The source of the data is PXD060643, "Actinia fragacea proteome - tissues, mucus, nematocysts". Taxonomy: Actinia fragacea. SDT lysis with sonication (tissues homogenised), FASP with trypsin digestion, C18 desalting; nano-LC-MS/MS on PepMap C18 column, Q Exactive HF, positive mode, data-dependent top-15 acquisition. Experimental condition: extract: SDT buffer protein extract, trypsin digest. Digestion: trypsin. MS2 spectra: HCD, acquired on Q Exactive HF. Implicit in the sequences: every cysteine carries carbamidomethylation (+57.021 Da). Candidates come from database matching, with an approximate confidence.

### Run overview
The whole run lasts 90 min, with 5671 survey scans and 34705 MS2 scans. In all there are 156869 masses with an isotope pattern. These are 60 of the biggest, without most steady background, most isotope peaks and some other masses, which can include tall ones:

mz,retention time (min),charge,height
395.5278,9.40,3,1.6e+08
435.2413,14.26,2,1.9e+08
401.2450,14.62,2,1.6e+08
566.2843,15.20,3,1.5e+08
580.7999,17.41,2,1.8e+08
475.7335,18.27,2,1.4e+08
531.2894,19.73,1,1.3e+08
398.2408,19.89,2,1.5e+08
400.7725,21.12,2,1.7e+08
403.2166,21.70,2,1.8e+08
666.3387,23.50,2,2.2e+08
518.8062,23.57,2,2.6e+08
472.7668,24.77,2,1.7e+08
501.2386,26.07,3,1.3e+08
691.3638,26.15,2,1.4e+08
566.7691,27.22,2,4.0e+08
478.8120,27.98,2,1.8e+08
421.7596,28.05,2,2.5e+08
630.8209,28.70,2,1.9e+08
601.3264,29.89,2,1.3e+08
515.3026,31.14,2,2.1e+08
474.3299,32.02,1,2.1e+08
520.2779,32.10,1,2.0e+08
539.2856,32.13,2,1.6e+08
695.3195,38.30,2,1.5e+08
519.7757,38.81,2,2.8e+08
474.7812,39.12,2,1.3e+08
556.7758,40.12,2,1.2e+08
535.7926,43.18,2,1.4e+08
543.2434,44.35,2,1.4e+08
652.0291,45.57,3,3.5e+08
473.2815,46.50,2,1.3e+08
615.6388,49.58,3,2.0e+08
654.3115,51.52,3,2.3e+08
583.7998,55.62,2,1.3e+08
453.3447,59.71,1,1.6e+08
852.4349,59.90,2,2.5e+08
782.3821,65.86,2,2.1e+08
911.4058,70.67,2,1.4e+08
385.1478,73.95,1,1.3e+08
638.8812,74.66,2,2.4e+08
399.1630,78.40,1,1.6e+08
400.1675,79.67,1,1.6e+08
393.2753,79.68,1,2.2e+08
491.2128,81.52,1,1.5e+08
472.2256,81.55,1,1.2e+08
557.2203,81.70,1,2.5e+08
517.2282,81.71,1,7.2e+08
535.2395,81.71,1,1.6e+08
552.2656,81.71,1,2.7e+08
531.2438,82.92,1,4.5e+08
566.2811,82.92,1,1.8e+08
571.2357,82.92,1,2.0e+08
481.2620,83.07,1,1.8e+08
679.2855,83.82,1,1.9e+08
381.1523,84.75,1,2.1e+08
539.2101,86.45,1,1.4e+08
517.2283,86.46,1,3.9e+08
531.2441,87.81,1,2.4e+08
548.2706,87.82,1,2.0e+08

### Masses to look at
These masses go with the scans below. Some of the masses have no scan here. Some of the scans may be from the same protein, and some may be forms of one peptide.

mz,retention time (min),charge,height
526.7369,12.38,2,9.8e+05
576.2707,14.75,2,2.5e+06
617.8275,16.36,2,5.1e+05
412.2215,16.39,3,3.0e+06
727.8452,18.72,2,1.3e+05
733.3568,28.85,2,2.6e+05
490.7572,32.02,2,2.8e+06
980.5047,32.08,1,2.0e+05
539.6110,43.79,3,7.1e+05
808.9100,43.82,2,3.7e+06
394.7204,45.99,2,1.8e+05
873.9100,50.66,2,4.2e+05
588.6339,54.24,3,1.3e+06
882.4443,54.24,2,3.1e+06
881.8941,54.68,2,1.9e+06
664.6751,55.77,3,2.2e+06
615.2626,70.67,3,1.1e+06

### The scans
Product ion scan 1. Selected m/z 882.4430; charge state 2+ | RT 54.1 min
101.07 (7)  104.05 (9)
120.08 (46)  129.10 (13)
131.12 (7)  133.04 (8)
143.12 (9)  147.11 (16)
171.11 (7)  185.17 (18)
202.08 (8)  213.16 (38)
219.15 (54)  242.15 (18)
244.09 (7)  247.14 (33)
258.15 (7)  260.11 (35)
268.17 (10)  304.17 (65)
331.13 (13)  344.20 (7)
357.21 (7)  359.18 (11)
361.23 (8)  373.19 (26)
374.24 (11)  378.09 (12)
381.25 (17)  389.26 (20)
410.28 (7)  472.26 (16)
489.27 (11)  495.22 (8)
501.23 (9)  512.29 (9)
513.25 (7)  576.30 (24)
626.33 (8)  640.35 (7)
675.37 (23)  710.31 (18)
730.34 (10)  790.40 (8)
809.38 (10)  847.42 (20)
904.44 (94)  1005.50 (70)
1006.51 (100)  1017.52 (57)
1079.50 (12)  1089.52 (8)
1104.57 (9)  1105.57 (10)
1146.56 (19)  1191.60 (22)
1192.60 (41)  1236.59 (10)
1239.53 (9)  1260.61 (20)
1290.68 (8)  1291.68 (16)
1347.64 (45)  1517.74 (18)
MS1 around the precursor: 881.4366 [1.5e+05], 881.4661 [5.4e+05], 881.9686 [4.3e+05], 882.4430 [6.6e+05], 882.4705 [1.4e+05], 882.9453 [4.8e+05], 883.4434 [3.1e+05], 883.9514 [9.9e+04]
Peptide: FVGLSNELGGDVSDQVK
Reliability: 99%
Source protein: Adenylyl cyclase-associated protein (LOC116292297, A0A6P8HGA7, Actinia tenebrosa)
Ion assignments: [(147.11, "y1"), (374.24, "y3"), (489.27, "y4"), (576.30, "y5"), (675.37, "y6"), (847.42, "y8"), (904.44, "y9"), (1017.52, "y10"), (1146.56, "y11"), (1260.61, "y12"), (1347.64, "y13"), (1517.74, "y15"), (247.14, "b2"), (304.17, "b3"), (1089.52, "b11"), (129.10, "y1-H2O"), (357.21, "y3-NH3"), (730.34, "b7-NH3"), (219.15, "a2"), (143.12, "internal GL-CO"), (171.11, "internal GL"), (202.08, "internal SN"), (244.09, "internal NE"), (258.15, "internal GLS"), (331.13, "internal SNE"), (101.07, "imm. Q"), (120.08, "imm. F")]
Further peaks fit a co-eluting peptide: VLMQVSVPVVSQSTCK (2+, m/z 881.47): b2 213.16, b3 344.20, b4 472.26, y4 495.22, y6 710.31, y7 809.38, y9 1005.50, y10 1104.57, y11 1191.60, y12 1290.68

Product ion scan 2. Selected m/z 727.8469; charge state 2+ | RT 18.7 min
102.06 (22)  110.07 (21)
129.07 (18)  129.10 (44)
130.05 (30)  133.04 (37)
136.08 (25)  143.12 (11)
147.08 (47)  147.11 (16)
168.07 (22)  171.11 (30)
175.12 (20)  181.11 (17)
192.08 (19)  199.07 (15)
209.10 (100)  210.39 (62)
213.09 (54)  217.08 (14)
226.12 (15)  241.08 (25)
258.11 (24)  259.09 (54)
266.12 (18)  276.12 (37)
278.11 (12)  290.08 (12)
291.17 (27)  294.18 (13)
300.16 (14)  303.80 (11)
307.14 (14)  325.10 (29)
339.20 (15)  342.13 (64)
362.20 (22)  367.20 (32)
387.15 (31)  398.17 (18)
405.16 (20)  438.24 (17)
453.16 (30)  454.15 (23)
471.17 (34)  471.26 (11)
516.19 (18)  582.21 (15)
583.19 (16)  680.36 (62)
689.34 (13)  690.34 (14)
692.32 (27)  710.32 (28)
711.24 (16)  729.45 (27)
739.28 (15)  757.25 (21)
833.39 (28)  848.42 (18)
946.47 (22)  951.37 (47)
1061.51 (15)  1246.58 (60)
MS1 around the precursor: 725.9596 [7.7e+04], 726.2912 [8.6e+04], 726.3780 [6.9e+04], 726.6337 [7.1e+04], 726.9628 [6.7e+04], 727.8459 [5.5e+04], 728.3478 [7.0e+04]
Peptide: AHGQDLGSPGSCLR
Reliability: 99%
Source protein: Collagen alpha-2(IV) chain-like (LOC116303472, A0A6P8IPT2, Actinia tenebrosa)
Ion assignments: [(175.12, "y1"), (689.34, "y6"), (833.39, "y8"), (946.47, "y9"), (1061.51, "y10"), (1246.58, "y12"), (692.32, "y13++"), (209.10, "b2"), (266.12, "b3"), (181.11, "a2"), (110.07, "imm. H"), (133.04, "imm. C(cam)")]

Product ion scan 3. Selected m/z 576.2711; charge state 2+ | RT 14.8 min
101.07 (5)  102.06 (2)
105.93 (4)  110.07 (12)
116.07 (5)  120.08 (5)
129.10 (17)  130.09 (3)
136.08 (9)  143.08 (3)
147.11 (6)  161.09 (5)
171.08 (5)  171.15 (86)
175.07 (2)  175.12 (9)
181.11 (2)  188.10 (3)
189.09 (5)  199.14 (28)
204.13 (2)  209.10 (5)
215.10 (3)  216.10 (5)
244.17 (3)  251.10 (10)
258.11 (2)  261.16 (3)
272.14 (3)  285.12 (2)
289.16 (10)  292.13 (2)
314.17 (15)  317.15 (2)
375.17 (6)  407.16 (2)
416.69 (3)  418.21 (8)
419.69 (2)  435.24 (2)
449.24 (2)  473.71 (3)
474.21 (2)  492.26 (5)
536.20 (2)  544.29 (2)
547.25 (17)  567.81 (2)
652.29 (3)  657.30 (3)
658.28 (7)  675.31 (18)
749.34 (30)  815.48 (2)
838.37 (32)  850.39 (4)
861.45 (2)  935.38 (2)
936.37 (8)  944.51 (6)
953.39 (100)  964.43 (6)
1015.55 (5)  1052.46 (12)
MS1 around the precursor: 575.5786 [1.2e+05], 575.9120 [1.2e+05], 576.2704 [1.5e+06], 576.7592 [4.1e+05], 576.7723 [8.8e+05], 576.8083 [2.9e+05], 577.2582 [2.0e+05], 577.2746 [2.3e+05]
Peptide: VVDYQEENR
Reliability: 99%
Source protein: Adenylyl cyclase-associated protein (LOC116292297, A0A6P8HGA7, Actinia tenebrosa)
Ion assignments: [(175.12, "y1"), (289.16, "y2"), (418.21, "y3"), (547.25, "y4"), (675.31, "y5"), (838.37, "y6"), (419.69, "y6++"), (953.39, "y7"), (1052.46, "y8"), (199.14, "b2"), (314.17, "b3"), (272.14, "y2-NH3"), (657.30, "y5-H2O"), (658.28, "y5-NH3"), (935.38, "y7-H2O"), (936.37, "y7-NH3"), (171.15, "a2"), (215.10, "internal VD"), (258.11, "internal QE"), (292.13, "internal YQ"), (407.16, "internal DYQ"), (536.20, "internal DYQE"), (101.07, "imm. Q"), (102.06, "imm. E"), (136.08, "imm. Y")]

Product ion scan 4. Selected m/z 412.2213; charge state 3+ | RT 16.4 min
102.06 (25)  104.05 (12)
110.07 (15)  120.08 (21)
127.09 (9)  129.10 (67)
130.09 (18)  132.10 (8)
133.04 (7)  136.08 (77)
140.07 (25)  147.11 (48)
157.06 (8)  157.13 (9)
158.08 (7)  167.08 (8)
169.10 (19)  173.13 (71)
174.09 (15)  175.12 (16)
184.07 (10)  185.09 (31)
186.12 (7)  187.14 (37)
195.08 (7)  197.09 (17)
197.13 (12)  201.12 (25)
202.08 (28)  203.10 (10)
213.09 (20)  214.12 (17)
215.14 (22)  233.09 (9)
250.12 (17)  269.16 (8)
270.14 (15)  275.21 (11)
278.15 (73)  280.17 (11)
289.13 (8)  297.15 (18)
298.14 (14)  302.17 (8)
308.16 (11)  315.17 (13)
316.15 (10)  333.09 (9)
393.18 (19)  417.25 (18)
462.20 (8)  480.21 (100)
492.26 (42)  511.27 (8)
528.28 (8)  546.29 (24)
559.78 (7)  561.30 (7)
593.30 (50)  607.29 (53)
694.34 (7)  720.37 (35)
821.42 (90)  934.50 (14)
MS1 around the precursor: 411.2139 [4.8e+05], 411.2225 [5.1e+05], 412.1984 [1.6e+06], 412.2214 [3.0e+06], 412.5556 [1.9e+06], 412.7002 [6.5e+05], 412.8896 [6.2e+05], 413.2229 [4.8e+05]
Peptide: VNSITLDGCKK
Reliability: 99%
Source protein: Adenylyl cyclase-associated protein (LOC116292297, A0A6P8HGA7, Actinia tenebrosa)
Ion assignments: [(147.11, "y1"), (275.21, "y2"), (492.26, "y4"), (607.29, "y5"), (720.37, "y6"), (821.42, "y7"), (934.50, "y8"), (511.27, "y9++"), (214.12, "b2"), (129.10, "y1-H2O"), (130.09, "y1-NH3"), (559.78, "y10-NH3++"), (197.09, "b2-NH3"), (186.12, "a2"), (297.15, "internal NSI-H2O"), (302.17, "internal SIT"), (315.17, "internal NSI"), (333.09, "internal DGC"), (133.04, "imm. C(cam)")]

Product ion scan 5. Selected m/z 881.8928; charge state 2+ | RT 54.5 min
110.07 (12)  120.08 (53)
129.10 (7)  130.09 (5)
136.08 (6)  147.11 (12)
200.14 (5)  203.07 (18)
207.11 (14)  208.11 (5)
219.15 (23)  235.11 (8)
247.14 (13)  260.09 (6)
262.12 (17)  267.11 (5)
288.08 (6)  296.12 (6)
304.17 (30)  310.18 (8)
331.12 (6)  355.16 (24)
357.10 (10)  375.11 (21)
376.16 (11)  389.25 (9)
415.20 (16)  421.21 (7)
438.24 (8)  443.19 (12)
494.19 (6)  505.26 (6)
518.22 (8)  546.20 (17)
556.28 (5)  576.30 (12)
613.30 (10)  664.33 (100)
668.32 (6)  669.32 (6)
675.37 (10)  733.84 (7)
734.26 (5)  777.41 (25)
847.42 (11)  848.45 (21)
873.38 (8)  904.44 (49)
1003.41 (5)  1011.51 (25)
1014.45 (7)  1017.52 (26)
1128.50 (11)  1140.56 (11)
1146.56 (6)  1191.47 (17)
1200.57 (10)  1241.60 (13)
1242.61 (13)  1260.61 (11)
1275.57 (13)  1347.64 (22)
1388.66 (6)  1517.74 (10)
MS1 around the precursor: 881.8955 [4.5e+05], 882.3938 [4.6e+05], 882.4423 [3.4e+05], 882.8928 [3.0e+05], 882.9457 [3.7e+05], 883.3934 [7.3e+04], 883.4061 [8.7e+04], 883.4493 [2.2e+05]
Peptide: SDGDFTEYALPEQYK
Reliability: 99%
Source protein: Adenylyl cyclase-associated protein (LOC116292297, A0A6P8HGA7, Actinia tenebrosa)
Ion assignments: [(147.11, "y1"), (310.18, "y2"), (438.24, "y3"), (664.33, "y5"), (777.41, "y6"), (848.45, "y7"), (1011.51, "y8"), (1140.56, "y9"), (1241.60, "y10"), (1388.66, "y11"), (203.07, "b2"), (260.09, "b3"), (375.11, "b4"), (129.10, "y1-H2O"), (130.09, "y1-NH3"), (421.21, "y3-NH3"), (357.10, "b4-H2O"), (734.26, "b7-H2O"), (873.38, "prec-NH3++"), (207.11, "internal YA-CO"), (235.11, "internal YA"), (288.08, "internal DGD"), (355.16, "internal PEQ"), (518.22, "internal PEQY"), (120.08, "imm. F"), (136.08, "imm. Y"), (1242.61, "y10 isotope")]
Further peaks fit a co-eluting peptide: FVGLSNELGGDVSDQVK (2+, m/z 882.44): b2 247.14, b3 304.17, y5 576.30, y6 675.37, y8 847.42, y9 904.44, y10 1017.52, y11 1146.56, y12 1260.61, y13 1347.64, y15 1517.74

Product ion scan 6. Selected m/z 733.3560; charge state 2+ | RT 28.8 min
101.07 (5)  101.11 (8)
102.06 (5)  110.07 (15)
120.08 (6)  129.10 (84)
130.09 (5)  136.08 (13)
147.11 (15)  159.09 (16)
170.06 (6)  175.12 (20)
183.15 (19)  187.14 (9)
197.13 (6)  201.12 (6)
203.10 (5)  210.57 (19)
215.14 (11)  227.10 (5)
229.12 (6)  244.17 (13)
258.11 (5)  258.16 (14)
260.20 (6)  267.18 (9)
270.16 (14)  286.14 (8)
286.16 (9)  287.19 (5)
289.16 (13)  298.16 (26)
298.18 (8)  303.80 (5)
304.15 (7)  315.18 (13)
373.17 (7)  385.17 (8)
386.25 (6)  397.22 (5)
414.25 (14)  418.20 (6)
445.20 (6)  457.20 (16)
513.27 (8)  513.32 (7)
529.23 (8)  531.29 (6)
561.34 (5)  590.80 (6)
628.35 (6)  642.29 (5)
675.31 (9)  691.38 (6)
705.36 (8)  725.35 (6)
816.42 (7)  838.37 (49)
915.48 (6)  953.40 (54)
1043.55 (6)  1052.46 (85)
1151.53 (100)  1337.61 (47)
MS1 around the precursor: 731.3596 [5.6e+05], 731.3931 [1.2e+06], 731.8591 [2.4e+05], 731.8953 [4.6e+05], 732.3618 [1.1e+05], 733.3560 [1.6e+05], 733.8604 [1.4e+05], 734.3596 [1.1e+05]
Against scan 3, this peptide measures about 314.17 Da heavier. Recurring here: scan 3's y1, y2, y3, y5, y6, y7 and y8. Shifted by that mass: that scan's b2 to 513.32 (b4 here), b3 to 628.35 (b5 here).
Peptide: KWVVDYQEENR
Reliability: 99%
Source protein: Adenylyl cyclase-associated protein (LOC116292297, A0A6P8HGA7, Actinia tenebrosa)
Ion assignments: [(175.12, "y1"), (289.16, "y2"), (418.20, "y3"), (675.31, "y5"), (838.37, "y6"), (953.40, "y7"), (1052.46, "y8"), (1151.53, "y9"), (1337.61, "y10"), (315.18, "b2"), (414.25, "b3"), (513.32, "b4"), (628.35, "b5"), (529.23, "y4-H2O"), (298.16, "b2-NH3"), (397.22, "b3-NH3"), (101.11, "a1"), (287.19, "a2"), (386.25, "a3"), (258.11, "internal QE"), (258.16, "internal WV-CO"), (286.16, "internal WV"), (101.07, "imm. Q"), (102.06, "imm. E"), (136.08, "imm. Y"), (159.09, "imm. W")]

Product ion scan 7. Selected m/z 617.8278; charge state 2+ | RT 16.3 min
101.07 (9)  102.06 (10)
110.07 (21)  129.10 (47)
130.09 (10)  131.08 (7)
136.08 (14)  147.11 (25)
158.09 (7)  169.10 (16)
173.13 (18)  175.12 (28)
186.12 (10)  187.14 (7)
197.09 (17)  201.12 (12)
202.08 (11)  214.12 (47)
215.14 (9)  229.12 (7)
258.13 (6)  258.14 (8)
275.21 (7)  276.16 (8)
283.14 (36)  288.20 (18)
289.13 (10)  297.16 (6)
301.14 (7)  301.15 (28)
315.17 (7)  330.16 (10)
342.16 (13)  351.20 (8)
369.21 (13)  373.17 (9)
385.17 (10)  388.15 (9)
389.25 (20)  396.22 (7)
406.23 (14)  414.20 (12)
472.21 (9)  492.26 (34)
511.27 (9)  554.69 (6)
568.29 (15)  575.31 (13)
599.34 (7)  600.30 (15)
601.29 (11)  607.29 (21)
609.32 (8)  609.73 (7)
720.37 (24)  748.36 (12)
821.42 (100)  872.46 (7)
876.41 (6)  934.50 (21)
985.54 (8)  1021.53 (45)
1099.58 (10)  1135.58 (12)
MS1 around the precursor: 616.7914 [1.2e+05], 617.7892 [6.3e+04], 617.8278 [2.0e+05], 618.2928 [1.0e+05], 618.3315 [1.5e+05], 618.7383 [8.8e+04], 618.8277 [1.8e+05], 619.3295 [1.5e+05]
Same neutral mass as scan 4, at another charge and at about the same time. The peaks in common include scan 4's y1, y2, y4, y5, y6, y7, y8 and y9++.
Peptide: VNSITLDGCKK
Reliability: 99%
Source protein: Adenylyl cyclase-associated protein (LOC116292297, A0A6P8HGA7, Actinia tenebrosa)
Ion assignments: [(147.11, "y1"), (275.21, "y2"), (492.26, "y4"), (607.29, "y5"), (720.37, "y6"), (821.42, "y7"), (934.50, "y8"), (1021.53, "y9"), (511.27, "y9++"), (1135.58, "y10"), (568.29, "y10++"), (214.12, "b2"), (301.15, "b3"), (129.10, "y1-H2O"), (130.09, "y1-NH3"), (197.09, "b2-NH3"), (283.14, "b3-H2O"), (396.22, "b4-H2O"), (186.12, "a2"), (609.32, "prec-NH3++"), (173.13, "internal SI-CO"), (187.14, "internal IT-CO"), (201.12, "internal SI"), (202.08, "internal NS"), (215.14, "internal IT"), (229.12, "internal LD"), (289.13, "internal CK"), (297.16, "internal NSI-H2O"), (315.17, "internal NSI"), (330.16, "internal TLD")]

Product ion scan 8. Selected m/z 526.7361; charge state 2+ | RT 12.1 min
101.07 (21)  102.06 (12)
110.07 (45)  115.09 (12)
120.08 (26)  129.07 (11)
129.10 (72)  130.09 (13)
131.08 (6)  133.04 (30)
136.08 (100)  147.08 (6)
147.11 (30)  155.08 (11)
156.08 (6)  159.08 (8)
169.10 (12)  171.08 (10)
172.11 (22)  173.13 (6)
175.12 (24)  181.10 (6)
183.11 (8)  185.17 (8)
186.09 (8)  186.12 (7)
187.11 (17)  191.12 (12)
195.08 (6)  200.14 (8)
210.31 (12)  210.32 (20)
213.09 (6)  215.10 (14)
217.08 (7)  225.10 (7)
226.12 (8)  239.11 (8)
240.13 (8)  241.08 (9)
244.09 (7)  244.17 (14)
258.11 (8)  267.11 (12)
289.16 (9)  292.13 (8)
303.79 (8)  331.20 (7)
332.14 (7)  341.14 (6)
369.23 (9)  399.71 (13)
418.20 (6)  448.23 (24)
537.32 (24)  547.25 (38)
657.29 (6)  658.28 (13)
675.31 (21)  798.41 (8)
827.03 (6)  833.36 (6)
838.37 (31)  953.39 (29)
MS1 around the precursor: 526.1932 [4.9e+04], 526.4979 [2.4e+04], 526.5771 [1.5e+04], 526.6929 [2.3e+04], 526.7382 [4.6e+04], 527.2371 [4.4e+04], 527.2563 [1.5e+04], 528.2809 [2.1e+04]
Relative to scan 3, this peptide measures about 99.07 Da lighter. Recurring here: that scan's y1, y2, y3, y4, y5, y6 and y7. Moved by the same mass: that scan's b3 to 215.10 (b2 here).
Peptide: VDYQEENR
Reliability: 99%
Source protein: Adenylyl cyclase-associated protein (LOC116292297, A0A6P8HGA7, Actinia tenebrosa)
Ion assignments: [(175.12, "y1"), (289.16, "y2"), (418.20, "y3"), (547.25, "y4"), (675.31, "y5"), (838.37, "y6"), (953.39, "y7"), (215.10, "b2"), (657.29, "y5-H2O"), (658.28, "y5-NH3"), (187.11, "a2"), (101.07, "imm. Q"), (102.06, "imm. E"), (136.08, "imm. Y")]

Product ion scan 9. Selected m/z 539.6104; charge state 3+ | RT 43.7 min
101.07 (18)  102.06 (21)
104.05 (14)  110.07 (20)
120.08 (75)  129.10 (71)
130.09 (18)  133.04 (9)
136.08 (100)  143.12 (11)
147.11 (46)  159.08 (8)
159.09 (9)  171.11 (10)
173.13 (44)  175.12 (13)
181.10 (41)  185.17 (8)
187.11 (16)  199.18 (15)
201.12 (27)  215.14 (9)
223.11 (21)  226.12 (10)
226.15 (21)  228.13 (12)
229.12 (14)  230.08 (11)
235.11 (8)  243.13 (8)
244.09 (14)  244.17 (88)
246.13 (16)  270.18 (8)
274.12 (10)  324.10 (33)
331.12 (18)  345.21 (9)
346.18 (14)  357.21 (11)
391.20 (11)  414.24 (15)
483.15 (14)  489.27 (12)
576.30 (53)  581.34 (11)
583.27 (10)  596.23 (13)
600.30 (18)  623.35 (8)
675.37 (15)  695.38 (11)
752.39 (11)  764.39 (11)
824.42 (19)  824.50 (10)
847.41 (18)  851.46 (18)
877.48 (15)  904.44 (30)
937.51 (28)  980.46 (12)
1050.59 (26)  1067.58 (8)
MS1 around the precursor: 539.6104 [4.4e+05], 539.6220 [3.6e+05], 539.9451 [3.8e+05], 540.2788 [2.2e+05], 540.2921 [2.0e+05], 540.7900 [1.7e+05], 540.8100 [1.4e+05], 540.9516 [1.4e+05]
Against scan 1, this peptide measures about 147.06 Da lighter. The peaks in common include scan 1's y1, y4, y5, y6, y8 and y9.
Peptide: VGLSNELGGDVSDQVK
Reliability: 99%
Source protein: Adenylyl cyclase-associated protein (LOC116292297, A0A6P8HGA7, Actinia tenebrosa)
Ion assignments: [(147.11, "y1"), (489.27, "y4"), (576.30, "y5"), (675.37, "y6"), (847.41, "y8"), (904.44, "y9"), (270.18, "b3"), (357.21, "b4"), (600.30, "b6"), (130.09, "y1-NH3"), (583.27, "b6-NH3"), (695.38, "b7-H2O"), (752.39, "b8-H2O"), (129.10, "a2"), (228.13, "internal LGG"), (230.08, "internal GGD"), (331.12, "internal SNE"), (101.07, "imm. Q"), (102.06, "imm. E")]

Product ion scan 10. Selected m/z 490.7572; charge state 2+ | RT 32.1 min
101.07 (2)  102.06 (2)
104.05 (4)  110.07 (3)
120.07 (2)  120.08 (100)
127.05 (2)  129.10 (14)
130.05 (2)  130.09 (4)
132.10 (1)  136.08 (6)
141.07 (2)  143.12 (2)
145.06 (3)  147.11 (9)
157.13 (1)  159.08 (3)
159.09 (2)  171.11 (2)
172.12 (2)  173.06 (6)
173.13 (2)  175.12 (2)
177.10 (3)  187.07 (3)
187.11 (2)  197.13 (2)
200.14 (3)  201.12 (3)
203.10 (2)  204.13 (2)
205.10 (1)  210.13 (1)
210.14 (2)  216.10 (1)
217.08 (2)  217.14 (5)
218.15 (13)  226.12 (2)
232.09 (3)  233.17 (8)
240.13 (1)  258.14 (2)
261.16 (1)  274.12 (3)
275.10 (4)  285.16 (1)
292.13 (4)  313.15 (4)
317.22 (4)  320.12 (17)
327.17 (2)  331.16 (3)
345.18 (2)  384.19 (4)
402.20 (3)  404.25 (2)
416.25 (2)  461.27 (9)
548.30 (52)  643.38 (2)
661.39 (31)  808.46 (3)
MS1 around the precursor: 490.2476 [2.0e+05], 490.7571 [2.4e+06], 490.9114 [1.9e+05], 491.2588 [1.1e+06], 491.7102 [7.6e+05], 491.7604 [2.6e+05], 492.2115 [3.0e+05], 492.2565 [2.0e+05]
Peptide: DGFISGSVAK
Reliability: 99%
Source protein: Adenylyl cyclase-associated protein (LOC116292297, A0A6P8HGA7, Actinia tenebrosa)
Ion assignments: [(147.11, "y1"), (218.15, "y2"), (317.22, "y3"), (404.25, "y4"), (461.27, "y5"), (548.30, "y6"), (661.39, "y7"), (808.46, "y8"), (173.06, "b2"), (320.12, "b3"), (129.10, "y1-H2O"), (130.09, "y1-NH3"), (200.14, "y2-H2O"), (201.12, "y2-NH3"), (643.38, "y7-H2O"), (145.06, "a2"), (292.13, "a3"), (143.12, "internal VA-CO"), (171.11, "internal VA"), (177.10, "internal GF-CO"), (187.11, "internal SV"), (205.10, "internal GF"), (232.09, "internal SGS"), (233.17, "internal FI-CO"), (240.13, "internal ISG-H2O"), (258.14, "internal ISG"), (261.16, "internal FI"), (331.16, "internal SGSV"), (345.18, "internal ISGS"), (120.08, "imm. F")]

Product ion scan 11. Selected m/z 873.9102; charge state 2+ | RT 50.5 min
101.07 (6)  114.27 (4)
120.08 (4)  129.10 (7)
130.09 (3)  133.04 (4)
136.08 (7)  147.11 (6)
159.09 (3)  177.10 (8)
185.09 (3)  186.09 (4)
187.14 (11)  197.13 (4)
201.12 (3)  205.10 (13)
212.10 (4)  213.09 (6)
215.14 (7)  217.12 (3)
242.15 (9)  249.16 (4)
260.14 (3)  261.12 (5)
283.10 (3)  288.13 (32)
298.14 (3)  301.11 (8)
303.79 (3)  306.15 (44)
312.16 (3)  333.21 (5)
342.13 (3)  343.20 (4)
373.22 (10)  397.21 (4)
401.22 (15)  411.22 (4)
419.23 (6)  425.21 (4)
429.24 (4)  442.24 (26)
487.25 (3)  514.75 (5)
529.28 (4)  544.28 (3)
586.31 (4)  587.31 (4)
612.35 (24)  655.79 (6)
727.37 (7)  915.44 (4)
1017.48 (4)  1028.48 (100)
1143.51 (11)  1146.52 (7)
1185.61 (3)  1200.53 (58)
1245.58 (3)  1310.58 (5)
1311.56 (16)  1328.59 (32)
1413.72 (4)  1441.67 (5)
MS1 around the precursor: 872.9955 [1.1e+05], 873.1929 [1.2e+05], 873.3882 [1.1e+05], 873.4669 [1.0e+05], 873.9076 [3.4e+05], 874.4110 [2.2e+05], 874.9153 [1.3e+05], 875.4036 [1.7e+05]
Peptide: GFTIQGDP[Oxidation]GMDGLP[Oxidation]GPR
Reliability: 65%
Source protein: Collagen alpha-2(IV) chain-like (LOC116303472, A0A6P8IPT2, Actinia tenebrosa), if the peptide is right
Ion assignments: [(442.24, "y4"), (612.35, "y6"), (727.37, "y7"), (915.44, "y9"), (1028.48, "y10"), (514.75, "y10++"), (1143.51, "y11"), (1200.53, "y12"), (1328.59, "y13"), (1441.67, "y14"), (205.10, "b2"), (306.15, "b3"), (419.23, "b4"), (425.21, "y4-NH3"), (1310.58, "y13-H2O"), (1311.56, "y13-NH3"), (655.79, "y13-H2O++"), (288.13, "b3-H2O"), (401.22, "b4-H2O"), (529.28, "b5-H2O"), (177.10, "a2"), (186.09, "internal QG"), (187.14, "internal TI-CO"), (197.13, "internal TI-H2O"), (215.14, "internal TI"), (242.15, "internal IQ"), (301.11, "internal QGD"), (343.20, "internal TIQ"), (101.07, "imm. Q"), (120.08, "imm. F")]

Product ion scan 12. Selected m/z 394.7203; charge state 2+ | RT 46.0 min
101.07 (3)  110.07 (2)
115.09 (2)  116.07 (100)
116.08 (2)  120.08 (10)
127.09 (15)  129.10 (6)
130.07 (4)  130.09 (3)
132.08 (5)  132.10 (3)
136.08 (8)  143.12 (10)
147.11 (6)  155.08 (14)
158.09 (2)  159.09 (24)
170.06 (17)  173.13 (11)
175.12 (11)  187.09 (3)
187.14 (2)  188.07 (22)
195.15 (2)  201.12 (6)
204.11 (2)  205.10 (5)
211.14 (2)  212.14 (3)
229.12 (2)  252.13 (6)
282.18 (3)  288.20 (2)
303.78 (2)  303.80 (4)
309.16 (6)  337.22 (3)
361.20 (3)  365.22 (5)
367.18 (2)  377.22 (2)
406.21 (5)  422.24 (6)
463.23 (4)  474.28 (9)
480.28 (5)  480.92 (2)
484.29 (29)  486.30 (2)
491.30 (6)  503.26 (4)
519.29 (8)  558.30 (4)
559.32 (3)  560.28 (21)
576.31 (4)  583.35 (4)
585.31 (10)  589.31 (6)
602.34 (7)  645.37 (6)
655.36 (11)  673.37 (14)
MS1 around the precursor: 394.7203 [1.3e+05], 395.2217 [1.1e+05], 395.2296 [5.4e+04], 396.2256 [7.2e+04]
Peptide: GPPGPPGLP
Reliability: 70%
Next best: GPPGPPGIP (confidence 25%)
I/L variants: identical fragment masses.
Source protein: Collagen alpha-2(IV) chain-like (LOC116303472, A0A6P8IPT2, Actinia tenebrosa)
Ion assignments for the first candidate: [(116.07, "y1"), (480.28, "y5"), (155.08, "b2"), (252.13, "b3"), (309.16, "b4"), (406.21, "b5"), (503.26, "b6"), (560.28, "b7"), (673.37, "b8"), (211.14, "y2-H2O"), (365.22, "y4-H2O"), (655.36, "b8-H2O"), (127.09, "a2"), (645.37, "a8"), (519.29, "internal PGPPGL")]

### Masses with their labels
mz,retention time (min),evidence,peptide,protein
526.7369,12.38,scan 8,VDYQEENR,Adenylyl cyclase-associated protein (A0A6P8HGA7)
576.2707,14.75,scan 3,VVDYQEENR,Adenylyl cyclase-associated protein (A0A6P8HGA7)
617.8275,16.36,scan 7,VNSITLDGCKK,Adenylyl cyclase-associated protein (A0A6P8HGA7)
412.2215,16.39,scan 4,VNSITLDGCKK,Adenylyl cyclase-associated protein (A0A6P8HGA7)
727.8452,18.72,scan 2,AHGQDLGSPGSCLR,Collagen alpha-2(IV) chain-like (A0A6P8IPT2)
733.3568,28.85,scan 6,KWVVDYQEENR,Adenylyl cyclase-associated protein (A0A6P8HGA7)
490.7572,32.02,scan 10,DGFISGSVAK,Adenylyl cyclase-associated protein (A0A6P8HGA7)
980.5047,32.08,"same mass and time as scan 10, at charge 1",DGFISGSVAK,Adenylyl cyclase-associated protein (A0A6P8HGA7)
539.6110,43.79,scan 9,VGLSNELGGDVSDQVK,Adenylyl cyclase-associated protein (A0A6P8HGA7)
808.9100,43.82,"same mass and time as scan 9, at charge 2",VGLSNELGGDVSDQVK,Adenylyl cyclase-associated protein (A0A6P8HGA7)
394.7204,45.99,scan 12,GPPGPPGLP (I or L uncertain),Collagen alpha-2(IV) chain-like (A0A6P8IPT2)
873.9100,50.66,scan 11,GFTIQGDP[Oxidation]GMDGLP[Oxidation]GPR (uncertain),"Collagen alpha-2(IV) chain-like (A0A6P8IPT2), if the peptide is right"
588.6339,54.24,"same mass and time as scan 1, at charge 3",FVGLSNELGGDVSDQVK,Adenylyl cyclase-associated protein (A0A6P8HGA7)
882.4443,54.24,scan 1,FVGLSNELGGDVSDQVK,Adenylyl cyclase-associated protein (A0A6P8HGA7)
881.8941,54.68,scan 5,SDGDFTEYALPEQYK,Adenylyl cyclase-associated protein (A0A6P8HGA7)
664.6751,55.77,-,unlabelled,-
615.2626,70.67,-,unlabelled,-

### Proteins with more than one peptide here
- Scans 1, 3, 4, 5, 6, 7, 8, 9 and 10: 8 peptides of Adenylyl cyclase-associated protein (LOC116292297, A0A6P8HGA7, Actinia tenebrosa). These scans cover residues 40-66, 316-326, 354-364 and 431-445 of its 461 residues.
- Scans 2 and 12: 2 peptides of Collagen alpha-2(IV) chain-like (LOC116303472, A0A6P8IPT2, Actinia tenebrosa). These scans cover residues 859-867 and 1475-1488 of its 1674 residues. Scan 11 may belong here too.